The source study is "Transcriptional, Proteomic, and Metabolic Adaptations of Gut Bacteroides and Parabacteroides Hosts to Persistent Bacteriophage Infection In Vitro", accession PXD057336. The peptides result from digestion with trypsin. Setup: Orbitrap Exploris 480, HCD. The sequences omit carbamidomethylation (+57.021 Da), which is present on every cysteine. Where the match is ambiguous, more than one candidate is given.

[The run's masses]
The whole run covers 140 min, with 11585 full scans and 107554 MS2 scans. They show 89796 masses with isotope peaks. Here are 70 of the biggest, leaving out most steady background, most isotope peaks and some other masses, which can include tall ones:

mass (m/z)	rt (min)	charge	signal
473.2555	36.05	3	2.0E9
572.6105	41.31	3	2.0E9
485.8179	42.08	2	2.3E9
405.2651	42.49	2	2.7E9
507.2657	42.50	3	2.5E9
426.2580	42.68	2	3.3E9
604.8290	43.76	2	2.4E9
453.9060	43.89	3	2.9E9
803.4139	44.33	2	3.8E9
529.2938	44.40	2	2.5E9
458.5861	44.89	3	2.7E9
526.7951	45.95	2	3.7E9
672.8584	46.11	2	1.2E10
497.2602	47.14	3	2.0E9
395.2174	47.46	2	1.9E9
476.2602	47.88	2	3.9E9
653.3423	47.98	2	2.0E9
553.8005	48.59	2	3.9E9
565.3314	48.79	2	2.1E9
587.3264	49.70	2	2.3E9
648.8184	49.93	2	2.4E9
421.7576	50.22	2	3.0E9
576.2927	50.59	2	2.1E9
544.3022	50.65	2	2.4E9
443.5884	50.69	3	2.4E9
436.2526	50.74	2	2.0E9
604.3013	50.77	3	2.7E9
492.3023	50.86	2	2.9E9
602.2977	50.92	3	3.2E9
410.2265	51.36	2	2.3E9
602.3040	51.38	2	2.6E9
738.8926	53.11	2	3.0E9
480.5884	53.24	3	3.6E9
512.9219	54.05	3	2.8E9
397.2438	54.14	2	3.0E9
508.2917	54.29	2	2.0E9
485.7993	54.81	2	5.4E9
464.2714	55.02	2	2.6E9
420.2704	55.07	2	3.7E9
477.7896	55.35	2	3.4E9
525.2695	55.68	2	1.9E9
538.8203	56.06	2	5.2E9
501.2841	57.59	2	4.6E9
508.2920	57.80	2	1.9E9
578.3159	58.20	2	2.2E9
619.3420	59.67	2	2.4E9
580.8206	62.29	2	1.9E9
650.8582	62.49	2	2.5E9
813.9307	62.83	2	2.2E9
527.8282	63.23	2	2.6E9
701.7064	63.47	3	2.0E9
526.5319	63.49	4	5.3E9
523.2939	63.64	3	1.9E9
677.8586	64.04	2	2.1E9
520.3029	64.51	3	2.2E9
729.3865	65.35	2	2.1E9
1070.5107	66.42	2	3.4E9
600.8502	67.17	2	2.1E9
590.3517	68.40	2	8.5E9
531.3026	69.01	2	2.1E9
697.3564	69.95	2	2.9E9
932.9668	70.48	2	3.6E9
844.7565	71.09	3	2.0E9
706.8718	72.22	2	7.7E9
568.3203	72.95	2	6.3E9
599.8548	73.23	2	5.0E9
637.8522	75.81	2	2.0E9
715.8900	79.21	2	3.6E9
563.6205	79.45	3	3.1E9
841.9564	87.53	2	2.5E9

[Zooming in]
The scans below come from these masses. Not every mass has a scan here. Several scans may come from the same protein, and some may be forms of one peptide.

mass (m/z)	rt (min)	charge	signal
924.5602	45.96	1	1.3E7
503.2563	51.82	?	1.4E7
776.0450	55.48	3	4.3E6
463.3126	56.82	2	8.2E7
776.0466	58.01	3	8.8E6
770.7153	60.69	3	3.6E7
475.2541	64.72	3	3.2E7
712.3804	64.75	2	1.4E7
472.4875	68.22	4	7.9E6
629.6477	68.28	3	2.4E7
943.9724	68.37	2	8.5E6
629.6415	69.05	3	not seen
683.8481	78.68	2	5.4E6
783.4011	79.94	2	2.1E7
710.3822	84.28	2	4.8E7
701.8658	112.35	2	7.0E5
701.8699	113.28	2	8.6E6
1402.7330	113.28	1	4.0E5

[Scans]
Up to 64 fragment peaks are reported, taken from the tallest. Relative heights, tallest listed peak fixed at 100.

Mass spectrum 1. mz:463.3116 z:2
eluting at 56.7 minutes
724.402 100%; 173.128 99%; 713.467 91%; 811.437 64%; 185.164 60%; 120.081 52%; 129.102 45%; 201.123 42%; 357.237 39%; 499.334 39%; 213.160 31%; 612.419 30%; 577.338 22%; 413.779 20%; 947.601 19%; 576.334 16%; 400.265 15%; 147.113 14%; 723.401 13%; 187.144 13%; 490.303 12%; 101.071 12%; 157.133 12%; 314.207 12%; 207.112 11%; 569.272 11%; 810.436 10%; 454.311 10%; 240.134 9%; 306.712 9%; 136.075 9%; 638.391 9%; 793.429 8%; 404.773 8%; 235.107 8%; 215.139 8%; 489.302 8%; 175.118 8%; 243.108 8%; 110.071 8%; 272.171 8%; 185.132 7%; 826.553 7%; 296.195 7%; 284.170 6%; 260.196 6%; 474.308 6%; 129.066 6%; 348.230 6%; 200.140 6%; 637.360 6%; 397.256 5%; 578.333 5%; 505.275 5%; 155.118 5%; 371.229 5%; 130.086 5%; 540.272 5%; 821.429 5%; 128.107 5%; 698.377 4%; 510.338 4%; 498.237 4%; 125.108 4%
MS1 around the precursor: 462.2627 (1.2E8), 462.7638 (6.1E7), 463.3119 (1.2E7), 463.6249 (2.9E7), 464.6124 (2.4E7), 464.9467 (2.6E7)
Match: unidentified

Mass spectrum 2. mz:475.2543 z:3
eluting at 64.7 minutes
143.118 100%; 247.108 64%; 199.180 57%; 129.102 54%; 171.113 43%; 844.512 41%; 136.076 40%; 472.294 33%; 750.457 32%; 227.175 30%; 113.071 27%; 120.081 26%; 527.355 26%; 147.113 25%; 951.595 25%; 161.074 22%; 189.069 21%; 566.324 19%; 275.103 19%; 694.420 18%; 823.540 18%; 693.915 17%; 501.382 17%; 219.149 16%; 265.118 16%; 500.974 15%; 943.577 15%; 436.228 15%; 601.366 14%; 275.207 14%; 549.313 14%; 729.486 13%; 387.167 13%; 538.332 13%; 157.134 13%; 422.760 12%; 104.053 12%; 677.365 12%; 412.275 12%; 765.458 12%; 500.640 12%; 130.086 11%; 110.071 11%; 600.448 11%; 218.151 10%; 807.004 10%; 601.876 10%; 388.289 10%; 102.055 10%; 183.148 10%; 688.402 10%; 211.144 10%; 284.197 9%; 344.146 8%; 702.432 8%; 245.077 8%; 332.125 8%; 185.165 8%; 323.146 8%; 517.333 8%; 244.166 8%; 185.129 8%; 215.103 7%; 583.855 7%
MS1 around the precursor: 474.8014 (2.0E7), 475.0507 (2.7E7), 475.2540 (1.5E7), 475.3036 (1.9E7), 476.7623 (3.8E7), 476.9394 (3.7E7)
Match: EYGMVDEVLIKK [very high]
Peak annotations:
y1-H2O+	129.102
y7+	844.512
immonium Y	136.076
y8++	472.294
y1+	147.113
y10++	566.324
b2-H2O+	275.103
y4+	501.382
a2+	265.118
y8+	943.577
y2+	275.207
y6+	729.486
y7++	422.760
immonium M	104.053
y1-NH3+	130.086
y5+	600.448
y3+	388.289
a1+	102.055
int. VDE	344.146
b3-H2O+	332.125
Probable co-eluting peptide: AVILLGQHIGAPAKPIVAK/4 at m/z 474.80, with b2+ 171.113, y2+ 218.151, b3+ 284.197, y5+ 527.355, y8+ 823.540, y10+ 951.595

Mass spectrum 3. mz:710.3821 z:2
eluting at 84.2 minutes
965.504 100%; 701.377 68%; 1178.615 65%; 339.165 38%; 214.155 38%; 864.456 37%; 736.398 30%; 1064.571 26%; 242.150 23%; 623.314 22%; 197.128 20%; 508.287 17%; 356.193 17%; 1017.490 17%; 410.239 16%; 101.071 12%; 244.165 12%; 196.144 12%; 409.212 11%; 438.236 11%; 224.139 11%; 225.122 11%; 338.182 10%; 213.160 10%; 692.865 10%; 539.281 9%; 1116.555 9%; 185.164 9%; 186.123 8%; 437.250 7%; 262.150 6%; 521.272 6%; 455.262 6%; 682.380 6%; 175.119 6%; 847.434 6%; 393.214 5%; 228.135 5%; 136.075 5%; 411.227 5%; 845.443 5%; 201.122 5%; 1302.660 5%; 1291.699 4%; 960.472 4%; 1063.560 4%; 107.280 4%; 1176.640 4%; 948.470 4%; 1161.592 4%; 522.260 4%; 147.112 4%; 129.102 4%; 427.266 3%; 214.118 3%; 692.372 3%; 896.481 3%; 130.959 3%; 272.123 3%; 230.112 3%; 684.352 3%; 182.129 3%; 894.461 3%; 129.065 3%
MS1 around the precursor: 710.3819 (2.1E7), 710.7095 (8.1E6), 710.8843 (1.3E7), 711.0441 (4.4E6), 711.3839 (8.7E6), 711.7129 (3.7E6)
Match: QLNVTQLDVFSR [very high]
Peak annotations:
y8+	965.504
prec-H2O++	701.377
y10+	1178.615
b3-NH3+	339.165
a2+	214.155
y7+	864.456
y6+	736.398
y9+	1064.571
b2+	242.150
y5+	623.314
y4+	508.287
b3+	356.193
a1+	101.071
b4-NH3+	438.236
b2-H2O+	224.139
b2-NH3+	225.122
b3-H2O+	338.182
b5-NH3+	539.281
int. NV-CO	186.123
b4-H2O+	437.250
y2+	262.150
b4+	455.262
y1+	175.119
y7-NH3+	847.434
int. LN	228.135
int. VT	201.122
y11+	1291.699
y8-NH3+	948.470
y10-NH3+	1161.592
a4+	427.266
int. NV	214.118
int. TQ	230.112
b8-H2O+	894.461
Probable co-eluting peptide: IVISQANSTVVGDYGTITYK/3 at m/z 710.37, with y1+ 147.112, b2+ 213.160, y6+ 682.380, y7+ 845.443, y8+ 960.472, y9+ 1017.490, y10+ 1116.555

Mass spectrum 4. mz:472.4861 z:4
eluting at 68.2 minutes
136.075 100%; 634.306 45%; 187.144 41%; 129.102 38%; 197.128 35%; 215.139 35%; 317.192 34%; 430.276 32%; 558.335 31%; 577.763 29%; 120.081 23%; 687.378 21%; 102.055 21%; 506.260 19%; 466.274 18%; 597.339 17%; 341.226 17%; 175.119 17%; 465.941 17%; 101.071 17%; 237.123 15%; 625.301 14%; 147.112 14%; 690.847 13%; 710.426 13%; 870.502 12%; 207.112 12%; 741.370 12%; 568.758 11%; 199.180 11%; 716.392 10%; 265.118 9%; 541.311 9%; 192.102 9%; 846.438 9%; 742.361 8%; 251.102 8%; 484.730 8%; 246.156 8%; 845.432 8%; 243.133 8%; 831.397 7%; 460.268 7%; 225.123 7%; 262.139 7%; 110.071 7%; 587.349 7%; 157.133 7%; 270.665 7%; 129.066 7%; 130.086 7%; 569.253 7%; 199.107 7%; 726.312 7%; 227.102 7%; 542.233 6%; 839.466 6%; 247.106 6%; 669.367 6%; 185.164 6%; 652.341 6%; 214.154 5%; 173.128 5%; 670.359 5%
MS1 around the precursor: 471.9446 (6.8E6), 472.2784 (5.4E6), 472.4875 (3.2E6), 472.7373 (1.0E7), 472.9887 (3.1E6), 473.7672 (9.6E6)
Match: ELYTIIADHSHTPFDK [very high]
Peak annotations:
immonium Y	136.075
y11++	634.306
y1-H2O+	129.102
a2+	215.139
y10++	577.763
immonium F	120.081
a1+	102.055
y4+	506.260
int. YT-CO	237.123
y11-H2O++	625.301
y1+	147.112
y12++	690.847
y13++	741.370
y10-H2O++	568.758
int. YT	265.118
y8++	484.730
b2+	243.133
y7+	831.397
b2-H2O+	225.123
y2+	262.139
immonium H	110.071
y1-NH3+	130.086
y10-NH3++	569.253
int. TP	199.107
int. YT-H2O	247.106
Probable co-eluting peptide: QLKPFLEQLAAR/3 at m/z 471.94, with y1+ 175.119, y2+ 246.156, y3+ 317.192, y4+ 430.276, y5+ 558.335, y6+ 687.378

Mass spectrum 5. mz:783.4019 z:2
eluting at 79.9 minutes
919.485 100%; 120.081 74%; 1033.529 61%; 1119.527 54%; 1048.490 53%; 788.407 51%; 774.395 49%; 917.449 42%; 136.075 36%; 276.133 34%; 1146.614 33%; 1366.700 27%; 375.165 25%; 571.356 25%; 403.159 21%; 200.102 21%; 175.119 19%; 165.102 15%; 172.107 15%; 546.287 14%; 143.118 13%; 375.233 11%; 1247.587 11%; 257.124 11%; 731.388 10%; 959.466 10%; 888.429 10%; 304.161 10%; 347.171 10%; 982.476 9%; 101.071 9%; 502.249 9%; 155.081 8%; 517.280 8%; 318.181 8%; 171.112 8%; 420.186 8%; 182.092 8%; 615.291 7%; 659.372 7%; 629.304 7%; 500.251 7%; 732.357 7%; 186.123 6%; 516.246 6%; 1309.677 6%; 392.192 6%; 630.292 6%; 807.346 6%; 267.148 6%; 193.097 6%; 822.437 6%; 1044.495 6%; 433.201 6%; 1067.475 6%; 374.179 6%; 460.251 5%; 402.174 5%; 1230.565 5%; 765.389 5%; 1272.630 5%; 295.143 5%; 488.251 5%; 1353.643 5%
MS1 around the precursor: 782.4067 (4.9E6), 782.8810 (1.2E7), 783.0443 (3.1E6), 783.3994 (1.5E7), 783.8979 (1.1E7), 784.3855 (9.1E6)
Match: QAGYLNPYILEER [very high]
Peak annotations:
y7+	919.485
y8+	1033.529
prec-H2O++	774.395
immonium Y	136.075
y9+	1146.614
y11+	1366.700
int. NPY	375.165
b4-NH3+	403.159
b2+	200.102
y1+	175.119
a2+	172.107
y4+	546.287
b3+	257.124
y2+	304.161
a1+	101.071
b4+	420.186
b2-H2O+	182.092
y5+	659.372
b6-H2O+	629.304
b5-NH3+	516.246
y10+	1309.677
a4+	392.192
b6-NH3+	630.292
y6+	822.437
y3+	433.201
y7++	460.251
b4-H2O+	402.174
int. YLNP	488.251

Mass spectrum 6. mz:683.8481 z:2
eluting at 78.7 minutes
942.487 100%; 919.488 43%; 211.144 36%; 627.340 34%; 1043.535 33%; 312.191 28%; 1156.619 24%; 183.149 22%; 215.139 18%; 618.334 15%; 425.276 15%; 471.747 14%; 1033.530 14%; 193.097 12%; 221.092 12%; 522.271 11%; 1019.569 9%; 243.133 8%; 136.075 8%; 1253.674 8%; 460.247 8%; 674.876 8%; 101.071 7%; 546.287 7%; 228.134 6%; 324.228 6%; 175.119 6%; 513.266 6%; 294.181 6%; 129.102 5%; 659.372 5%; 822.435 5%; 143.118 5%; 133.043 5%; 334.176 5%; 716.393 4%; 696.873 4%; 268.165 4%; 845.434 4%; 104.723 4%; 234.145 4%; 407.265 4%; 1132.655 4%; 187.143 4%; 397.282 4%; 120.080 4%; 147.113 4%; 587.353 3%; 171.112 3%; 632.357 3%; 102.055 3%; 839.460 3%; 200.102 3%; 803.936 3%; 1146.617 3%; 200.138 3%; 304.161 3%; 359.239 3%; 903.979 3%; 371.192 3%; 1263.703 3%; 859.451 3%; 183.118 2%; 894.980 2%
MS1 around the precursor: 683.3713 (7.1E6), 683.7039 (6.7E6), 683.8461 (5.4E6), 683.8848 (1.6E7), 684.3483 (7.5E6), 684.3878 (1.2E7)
Compared with scan 5, this peptide measures about 199.11 Da lighter. The peaks in common include scan 5's y2+, y4+, y5+, y6+, y7+, y7++, y8+ and y9+.
Match: GYLNPYILEER [very high]
Peak annotations:
y7+	919.488
y8+	1033.530
a2+	193.097
b2+	221.092
immonium Y	136.075
y7++	460.247
y4+	546.287
y1+	175.119
y5+	659.372
y6+	822.435
b3+	334.176
immonium E	102.055
y9+	1146.617
y2+	304.161

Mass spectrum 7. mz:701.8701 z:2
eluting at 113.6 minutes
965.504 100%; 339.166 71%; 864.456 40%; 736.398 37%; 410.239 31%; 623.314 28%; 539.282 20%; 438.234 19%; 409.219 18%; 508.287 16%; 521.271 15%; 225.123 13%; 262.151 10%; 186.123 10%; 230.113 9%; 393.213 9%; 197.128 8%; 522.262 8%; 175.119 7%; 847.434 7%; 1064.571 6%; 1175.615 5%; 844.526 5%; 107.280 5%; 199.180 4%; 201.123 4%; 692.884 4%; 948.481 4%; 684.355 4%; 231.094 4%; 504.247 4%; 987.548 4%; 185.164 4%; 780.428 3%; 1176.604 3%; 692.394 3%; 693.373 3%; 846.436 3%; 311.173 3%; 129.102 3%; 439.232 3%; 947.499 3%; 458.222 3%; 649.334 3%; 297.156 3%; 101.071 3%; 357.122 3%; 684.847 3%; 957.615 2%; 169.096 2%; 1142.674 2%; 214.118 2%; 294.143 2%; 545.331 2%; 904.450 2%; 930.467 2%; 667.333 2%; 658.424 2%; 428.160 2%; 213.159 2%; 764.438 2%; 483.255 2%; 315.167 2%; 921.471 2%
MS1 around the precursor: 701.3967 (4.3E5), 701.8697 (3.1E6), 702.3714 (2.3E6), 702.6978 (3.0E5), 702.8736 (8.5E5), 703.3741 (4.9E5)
Compared with scan 3, this peptide measures about 17.02 Da lighter. Recurring here: scan 3's y1+, y2+, y4+, y5+, y6+, y7+, y8+ and y9+. Shifted by that mass: scan 3's b2+ to 225.123, b3+ to 339.166, b4+ to 438.234.
Match: [Gln->pyro-Glu]-QLNVTQLDVFSR [very high]
Peak annotations:
y8+	965.504
b3+	339.166
y7+	864.456
y6+	736.398
a4+	410.239
y5+	623.314
b5+	539.282
b4+	438.234
y3+	409.219
y4+	508.287
b5-H2O+	521.271
b2+	225.123
y2+	262.151
int. NV-CO	186.123
int. TQ	230.113
a2+	197.128
y1+	175.119
y7-NH3+	847.434
y9+	1064.571
int. VT	201.123
y8-NH3+	948.481
b7+	780.428
a3+	311.173
y8-H2O+	947.499
int. TQLD	458.222
b6-H2O+	649.334
int. NVT-H2O	297.156
immonium Q	101.071
int. NV	214.118
y8++	483.255
int. NVT	315.167

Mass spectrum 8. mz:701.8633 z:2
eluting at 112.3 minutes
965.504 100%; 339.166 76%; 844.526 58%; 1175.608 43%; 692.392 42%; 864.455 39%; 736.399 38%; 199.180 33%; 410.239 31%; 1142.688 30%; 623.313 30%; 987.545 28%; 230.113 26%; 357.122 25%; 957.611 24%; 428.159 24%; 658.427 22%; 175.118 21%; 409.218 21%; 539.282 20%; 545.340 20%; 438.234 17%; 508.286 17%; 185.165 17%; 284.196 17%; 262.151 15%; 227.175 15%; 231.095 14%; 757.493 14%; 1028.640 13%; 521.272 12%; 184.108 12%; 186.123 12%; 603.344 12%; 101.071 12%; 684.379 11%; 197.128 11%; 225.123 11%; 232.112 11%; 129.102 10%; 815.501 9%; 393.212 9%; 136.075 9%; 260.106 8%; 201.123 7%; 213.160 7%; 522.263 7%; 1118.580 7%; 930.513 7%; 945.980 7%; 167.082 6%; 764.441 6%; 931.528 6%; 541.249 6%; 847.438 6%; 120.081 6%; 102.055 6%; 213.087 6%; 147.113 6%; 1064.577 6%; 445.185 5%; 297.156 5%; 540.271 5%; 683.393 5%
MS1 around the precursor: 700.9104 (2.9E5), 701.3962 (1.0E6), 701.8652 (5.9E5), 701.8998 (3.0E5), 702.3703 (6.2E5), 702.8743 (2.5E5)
Same precursor as scan 7. The peaks in common include scan 7's y2+, y3+, y4+, y5+, y6+, y7+, y8+ and y9+.
Match: [Gln->pyro-Glu]-QLNVTQLDVFSR [high]
Peak annotations:
y8+	965.504
b3+	339.166
y7+	864.455
y6+	736.399
a4+	410.239
y5+	623.313
y1+	175.118
y3+	409.218
b5+	539.282
b4+	438.234
y4+	508.286
y2+	262.151
b5-H2O+	521.272
immonium Q	101.071
a2+	197.128
b2+	225.123
immonium F	120.081
y9+	1064.577
Probable co-eluting peptide: QMNALSVLGLLSR/2 at m/z 701.40, with b2+ 260.106, b4+ 445.185, y5+ 545.340, y6+ 658.427, y7+ 757.493, y8+ 844.526, y9+ 957.611, y10+ 1028.640, y11+ 1142.688

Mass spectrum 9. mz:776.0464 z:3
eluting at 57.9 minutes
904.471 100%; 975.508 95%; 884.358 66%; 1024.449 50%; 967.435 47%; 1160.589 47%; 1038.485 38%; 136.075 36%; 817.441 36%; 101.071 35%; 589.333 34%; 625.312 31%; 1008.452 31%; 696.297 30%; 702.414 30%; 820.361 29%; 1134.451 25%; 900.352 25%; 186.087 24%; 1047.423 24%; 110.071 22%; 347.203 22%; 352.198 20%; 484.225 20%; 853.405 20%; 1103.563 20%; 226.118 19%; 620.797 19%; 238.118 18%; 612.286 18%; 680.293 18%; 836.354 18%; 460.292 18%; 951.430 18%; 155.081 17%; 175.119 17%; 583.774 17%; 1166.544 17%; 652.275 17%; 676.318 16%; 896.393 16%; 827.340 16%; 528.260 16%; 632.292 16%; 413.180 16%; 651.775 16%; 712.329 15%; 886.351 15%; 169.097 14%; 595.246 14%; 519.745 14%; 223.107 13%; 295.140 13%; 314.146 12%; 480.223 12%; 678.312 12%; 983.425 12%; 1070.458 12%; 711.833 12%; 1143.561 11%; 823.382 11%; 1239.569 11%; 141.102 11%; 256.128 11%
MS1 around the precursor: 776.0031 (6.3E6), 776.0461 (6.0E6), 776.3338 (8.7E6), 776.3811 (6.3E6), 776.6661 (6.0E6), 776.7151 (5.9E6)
Match: VM[Oxidation]IHQPMGGAQGQASDIEITAR [high]
Peak annotations:
y8+	904.471
y9+	975.508
y11+	1160.589
b10+	1038.485
y7+	817.441
immonium Q	101.071
y5+	589.333
b5+	625.312
y6+	702.414
int. QG	186.087
immonium H	110.071
y3+	347.203
b9++	484.225
b7+	853.405
y10+	1103.563
int. QP	226.118
b12++	612.286
y1+	175.119
b11++	583.774
b11+	1166.544
b13++	676.318
b14++ isotope	712.329
b10++	519.745
int. QGQ	314.146
b14++	711.833
y11-NH3+	1143.561
Probable co-eluting peptide: TLHPDNM[Oxidation]AAGPASYGMTDTM[Oxidation]GR/3 at m/z 776.00, with b3+ 352.198, y4+ 480.223, y5+ 595.246, y6+ 696.297, y7+ 827.340, y8+ 884.358, b8+ 896.393, b9+ 967.435, b10+ 1024.449, y9+ 1047.423, y10+ 1134.451

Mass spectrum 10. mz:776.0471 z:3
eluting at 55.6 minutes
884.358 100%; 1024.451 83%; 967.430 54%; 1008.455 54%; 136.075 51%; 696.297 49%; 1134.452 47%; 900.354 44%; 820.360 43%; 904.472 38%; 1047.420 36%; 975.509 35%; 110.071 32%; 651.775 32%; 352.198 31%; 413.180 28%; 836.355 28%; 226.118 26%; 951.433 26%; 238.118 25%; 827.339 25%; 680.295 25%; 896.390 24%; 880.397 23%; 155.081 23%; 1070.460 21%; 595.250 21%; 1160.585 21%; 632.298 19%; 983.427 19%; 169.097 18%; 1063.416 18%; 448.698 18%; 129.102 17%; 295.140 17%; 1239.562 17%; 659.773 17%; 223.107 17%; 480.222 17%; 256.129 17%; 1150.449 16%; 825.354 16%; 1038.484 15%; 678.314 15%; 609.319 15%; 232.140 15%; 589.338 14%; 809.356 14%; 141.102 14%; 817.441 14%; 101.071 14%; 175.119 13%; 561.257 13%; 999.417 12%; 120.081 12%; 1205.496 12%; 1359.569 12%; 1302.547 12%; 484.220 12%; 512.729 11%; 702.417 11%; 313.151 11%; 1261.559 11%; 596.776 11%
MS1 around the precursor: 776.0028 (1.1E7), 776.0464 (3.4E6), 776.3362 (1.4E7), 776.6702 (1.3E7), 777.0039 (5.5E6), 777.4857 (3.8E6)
Same precursor as scan 9, but 2 min earlier. A modification may sit on another residue here, which would move the fragments between the two sites. The peaks in common include that scan's b10+, y1+, y5+, y6+, y7+, y8+, y9+ and y11+.
Match: VMIHQPM[Oxidation]GGAQGQASDIEITAR [high]
Peak annotations:
b9+	967.430
y8+	904.472
y9+	975.509
immonium H	110.071
y11+	1160.585
b10+	1038.484
b5+	609.319
y5+	589.338
y7+	817.441
immonium Q	101.071
y1+	175.119
b9++	484.220
y6+	702.417
Probable co-eluting peptide: TLHPDNM[Oxidation]AAGPASYGMTDTM[Oxidation]GR/3 at m/z 776.00, with y2+ 232.140, b3+ 352.198, y4+ 480.222, y5+ 595.250, y6+ 696.297, b7+ 825.354, y7+ 827.339, y8+ 884.358, b8+ 896.390, b10+ 1024.451, y9+ 1047.420, y10+ 1134.452, y11+ 1205.496, y12+ 1302.547, y13+ 1359.569

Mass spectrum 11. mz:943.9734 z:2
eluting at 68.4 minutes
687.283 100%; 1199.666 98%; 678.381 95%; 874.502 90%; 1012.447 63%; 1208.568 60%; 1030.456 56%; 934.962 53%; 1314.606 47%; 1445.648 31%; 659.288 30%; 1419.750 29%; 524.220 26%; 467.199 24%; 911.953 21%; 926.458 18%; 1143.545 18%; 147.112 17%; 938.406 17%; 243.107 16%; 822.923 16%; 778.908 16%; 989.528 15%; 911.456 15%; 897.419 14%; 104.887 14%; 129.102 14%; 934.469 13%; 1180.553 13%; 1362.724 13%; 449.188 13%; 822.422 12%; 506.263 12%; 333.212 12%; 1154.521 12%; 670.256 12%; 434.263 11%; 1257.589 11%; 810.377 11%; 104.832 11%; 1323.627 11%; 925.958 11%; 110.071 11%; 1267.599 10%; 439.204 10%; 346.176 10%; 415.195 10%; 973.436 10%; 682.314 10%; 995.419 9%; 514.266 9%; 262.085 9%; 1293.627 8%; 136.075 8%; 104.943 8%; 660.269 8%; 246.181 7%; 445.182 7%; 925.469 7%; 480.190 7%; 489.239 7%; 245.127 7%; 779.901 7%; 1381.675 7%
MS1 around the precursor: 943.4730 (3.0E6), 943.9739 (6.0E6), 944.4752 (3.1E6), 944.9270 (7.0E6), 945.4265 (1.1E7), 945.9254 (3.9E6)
Match: NQSHGYPIDPVPFTSVK at M+1 [high]
Peak annotations:
b6+	687.283
y11+	1199.666
y6+	678.381
y8+	874.502
b9+	1012.447
b11+	1208.568
prec-NH3++	934.962
a6+	659.288
y13+	1419.750
b5+	524.220
b4+	467.199
y1+	147.112
b2+	243.107
y15++ isotope	822.923
y14++	778.908
y9+	989.528
b8+	897.419
y1-H2O+	129.102
prec-H2O++	934.469
y12+	1362.724
b4-H2O+	449.188
y15++	822.422
y3+	333.212
b6-NH3+	670.256
y4+	434.263
immonium H	110.071
a4+	439.204
int. PFT	346.176
b9-NH3+	995.419
immonium Y	136.075
y2+	246.181
int. SHGY	445.182
int. PF	245.127
Probable co-eluting peptide: GEGSLMGNIGYQTNYER/2 at m/z 944.93, with y5+ 682.314, y6+ 810.377, y7+ 973.436, y8+ 1030.456, y9+ 1143.545, y10+ 1257.589, y11+ 1314.606, y12+ 1445.648

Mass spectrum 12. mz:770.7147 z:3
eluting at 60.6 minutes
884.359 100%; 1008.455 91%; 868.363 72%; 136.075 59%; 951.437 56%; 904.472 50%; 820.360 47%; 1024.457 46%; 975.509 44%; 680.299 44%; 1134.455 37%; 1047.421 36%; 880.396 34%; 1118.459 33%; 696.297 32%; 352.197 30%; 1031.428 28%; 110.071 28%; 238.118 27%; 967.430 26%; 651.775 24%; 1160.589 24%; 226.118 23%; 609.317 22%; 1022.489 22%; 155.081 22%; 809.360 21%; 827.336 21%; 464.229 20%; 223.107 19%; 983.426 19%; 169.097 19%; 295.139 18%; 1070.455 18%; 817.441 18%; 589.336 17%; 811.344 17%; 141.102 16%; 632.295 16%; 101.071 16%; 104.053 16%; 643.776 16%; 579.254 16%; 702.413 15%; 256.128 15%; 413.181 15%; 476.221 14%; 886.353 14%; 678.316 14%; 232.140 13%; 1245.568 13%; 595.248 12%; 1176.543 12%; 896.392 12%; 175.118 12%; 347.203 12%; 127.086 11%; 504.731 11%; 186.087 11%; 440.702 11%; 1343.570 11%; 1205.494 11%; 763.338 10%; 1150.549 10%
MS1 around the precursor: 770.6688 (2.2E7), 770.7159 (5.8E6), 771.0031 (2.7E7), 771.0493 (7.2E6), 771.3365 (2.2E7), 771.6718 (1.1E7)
Relative to scan 9, the neutral mass is about 16.00 Da lighter. Recurring here: that scan's y1+, y3+, y6+, y7+, y8+, y9+ and y11+. Shifted by that mass: that scan's b5+ to 609.317, b10+ to 1022.489, b11+ to 1150.549.
Match: VMIHQPMGGAQGQASDIEITAR [very high]
Peak annotations:
y8+	904.472
y9+	975.509
immonium H	110.071
y11+	1160.589
b5+	609.317
b10+	1022.489
y7+	817.441
immonium Q	101.071
immonium M	104.053
y6+	702.413
y1+	175.118
y3+	347.203
int. GGA	186.087
b11+	1150.549
Probable co-eluting peptide: TLHPDNMAAGPASYGM[Oxidation]TDTMGR/3 at m/z 770.67, with y2+ 232.140, b3+ 352.197, y4+ 464.229, y5+ 579.254, b6+ 678.316, y6+ 680.299, b7+ 809.360, y7+ 827.336, b8+ 880.396, y8+ 884.359, b9+ 951.437, b10+ 1008.455, y9+ 1047.421, y10+ 1134.455, b12+ 1176.543, y11+ 1205.494

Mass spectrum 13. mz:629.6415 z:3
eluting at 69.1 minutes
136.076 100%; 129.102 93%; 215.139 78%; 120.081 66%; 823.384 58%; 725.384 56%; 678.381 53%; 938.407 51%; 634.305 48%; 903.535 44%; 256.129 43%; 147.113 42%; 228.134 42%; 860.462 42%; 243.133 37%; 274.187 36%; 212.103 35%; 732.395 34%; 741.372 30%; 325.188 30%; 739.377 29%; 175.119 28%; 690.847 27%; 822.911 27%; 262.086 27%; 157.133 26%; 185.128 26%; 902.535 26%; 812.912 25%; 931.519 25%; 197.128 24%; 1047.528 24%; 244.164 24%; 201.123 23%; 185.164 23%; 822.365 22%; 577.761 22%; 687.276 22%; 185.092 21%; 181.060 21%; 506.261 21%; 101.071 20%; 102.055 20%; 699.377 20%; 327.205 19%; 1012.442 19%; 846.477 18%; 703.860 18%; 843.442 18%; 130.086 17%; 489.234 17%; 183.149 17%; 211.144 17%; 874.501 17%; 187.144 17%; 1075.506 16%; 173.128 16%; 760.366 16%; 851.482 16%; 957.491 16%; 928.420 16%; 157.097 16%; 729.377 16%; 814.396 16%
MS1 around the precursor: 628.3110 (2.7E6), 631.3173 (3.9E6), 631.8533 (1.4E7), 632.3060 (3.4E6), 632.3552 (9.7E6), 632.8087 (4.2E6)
Same neutral mass as scan 4, at another charge. Recurring here: that scan's b2+, y1+, y4+, y10++, y11++, y12++ and y13++.
Match: ELYTIIADHSHTPFDK [high]
Peak annotations:
immonium Y	136.076
y1-H2O+	129.102
a2+	215.139
immonium F	120.081
y11++	634.305
y1+	147.113
b2+	243.133
y13++	741.372
y12++	690.847
y14++	822.911
y10++	577.761
y4+	506.261
a1+	102.055
y1-NH3+	130.086
b4-H2O+	489.234
y14-NH3++	814.396

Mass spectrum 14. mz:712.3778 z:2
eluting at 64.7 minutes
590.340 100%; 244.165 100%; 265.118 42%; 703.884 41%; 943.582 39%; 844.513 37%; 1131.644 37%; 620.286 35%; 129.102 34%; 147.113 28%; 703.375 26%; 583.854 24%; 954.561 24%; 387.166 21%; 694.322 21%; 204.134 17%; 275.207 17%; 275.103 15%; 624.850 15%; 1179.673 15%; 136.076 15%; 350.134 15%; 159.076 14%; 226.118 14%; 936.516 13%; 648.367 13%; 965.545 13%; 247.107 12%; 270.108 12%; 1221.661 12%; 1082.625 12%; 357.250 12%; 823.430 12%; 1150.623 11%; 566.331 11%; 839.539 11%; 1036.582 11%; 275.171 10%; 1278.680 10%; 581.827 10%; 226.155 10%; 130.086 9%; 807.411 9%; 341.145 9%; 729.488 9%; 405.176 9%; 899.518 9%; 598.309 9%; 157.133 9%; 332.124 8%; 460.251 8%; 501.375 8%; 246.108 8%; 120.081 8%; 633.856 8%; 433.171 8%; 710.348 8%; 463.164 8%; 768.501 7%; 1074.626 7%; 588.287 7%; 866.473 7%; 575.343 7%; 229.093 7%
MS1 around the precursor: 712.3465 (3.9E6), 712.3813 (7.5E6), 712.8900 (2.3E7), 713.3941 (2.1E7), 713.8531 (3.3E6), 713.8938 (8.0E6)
The same neutral mass as scan 2, in a different charge state and at about the same time. Shared peaks include that scan's y1+, y2+, y4+, y6+, y7+, y8+ and y10++.
Match: EYGMVDEVLIKK [very high]
Peak annotations:
a2+	265.118
y8+	943.582
y7+	844.513
y10+	1131.644
y1-H2O+	129.102
y1+	147.113
prec-H2O++	703.375
y2+	275.207
b2-H2O+	275.103
immonium Y	136.076
b3+	350.134
y10++	566.331
y1-NH3+	130.086
y6+	729.488
b3-H2O+	332.124
y4+	501.375
b4-H2O+	463.164
y9+	1074.626
Probable co-eluting peptide: TGSPQDANAILIPK/2 at m/z 712.89, with b2+ 159.076, y2+ 244.165, b3+ 246.108, y3+ 357.250, y7+ 768.501, y8+ 839.539, y9+ 954.561, y10+ 1082.625, y11+ 1179.673

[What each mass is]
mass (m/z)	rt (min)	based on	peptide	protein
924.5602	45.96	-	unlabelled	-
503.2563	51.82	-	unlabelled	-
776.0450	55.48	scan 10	VMIHQPM[Oxidation]GGAQGQASDIEITAR	clpP
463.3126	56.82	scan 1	unlabelled	-
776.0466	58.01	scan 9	VM[Oxidation]IHQPMGGAQGQASDIEITAR	clpP
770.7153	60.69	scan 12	VMIHQPMGGAQGQASDIEITAR	clpP
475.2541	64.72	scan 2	EYGMVDEVLIKK	clpP
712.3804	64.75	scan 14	EYGMVDEVLIKK	clpP
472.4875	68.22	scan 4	ELYTIIADHSHTPFDK	clpP
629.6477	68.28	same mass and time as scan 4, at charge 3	ELYTIIADHSHTPFDK	clpP
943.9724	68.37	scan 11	NQSHGYPIDPVPFTSVK at M+1	Non-reducing end beta-L-arabinofuranosidase (A0A6N2X948)
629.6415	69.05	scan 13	ELYTIIADHSHTPFDK	clpP
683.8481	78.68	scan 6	GYLNPYILEER	clpP
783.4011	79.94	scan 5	QAGYLNPYILEER	clpP
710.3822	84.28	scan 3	QLNVTQLDVFSR	clpP
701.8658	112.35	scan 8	[Gln->pyro-Glu]-QLNVTQLDVFSR	clpP
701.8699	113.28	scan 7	[Gln->pyro-Glu]-QLNVTQLDVFSR	clpP
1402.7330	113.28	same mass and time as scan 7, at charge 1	[Gln->pyro-Glu]-QLNVTQLDVFSR	clpP

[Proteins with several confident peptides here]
- Scans 2, 3, 4, 5, 6, 7, 8, 9, 10, 12, 13 and 14: 6 peptides of ATP-dependent Clp protease proteolytic subunit (clpP, A0A139LTP7, Bacteroides intestinalis). These scans cover residues 26-50, 147-168, 176-191 and 209-220 of its 220 residues.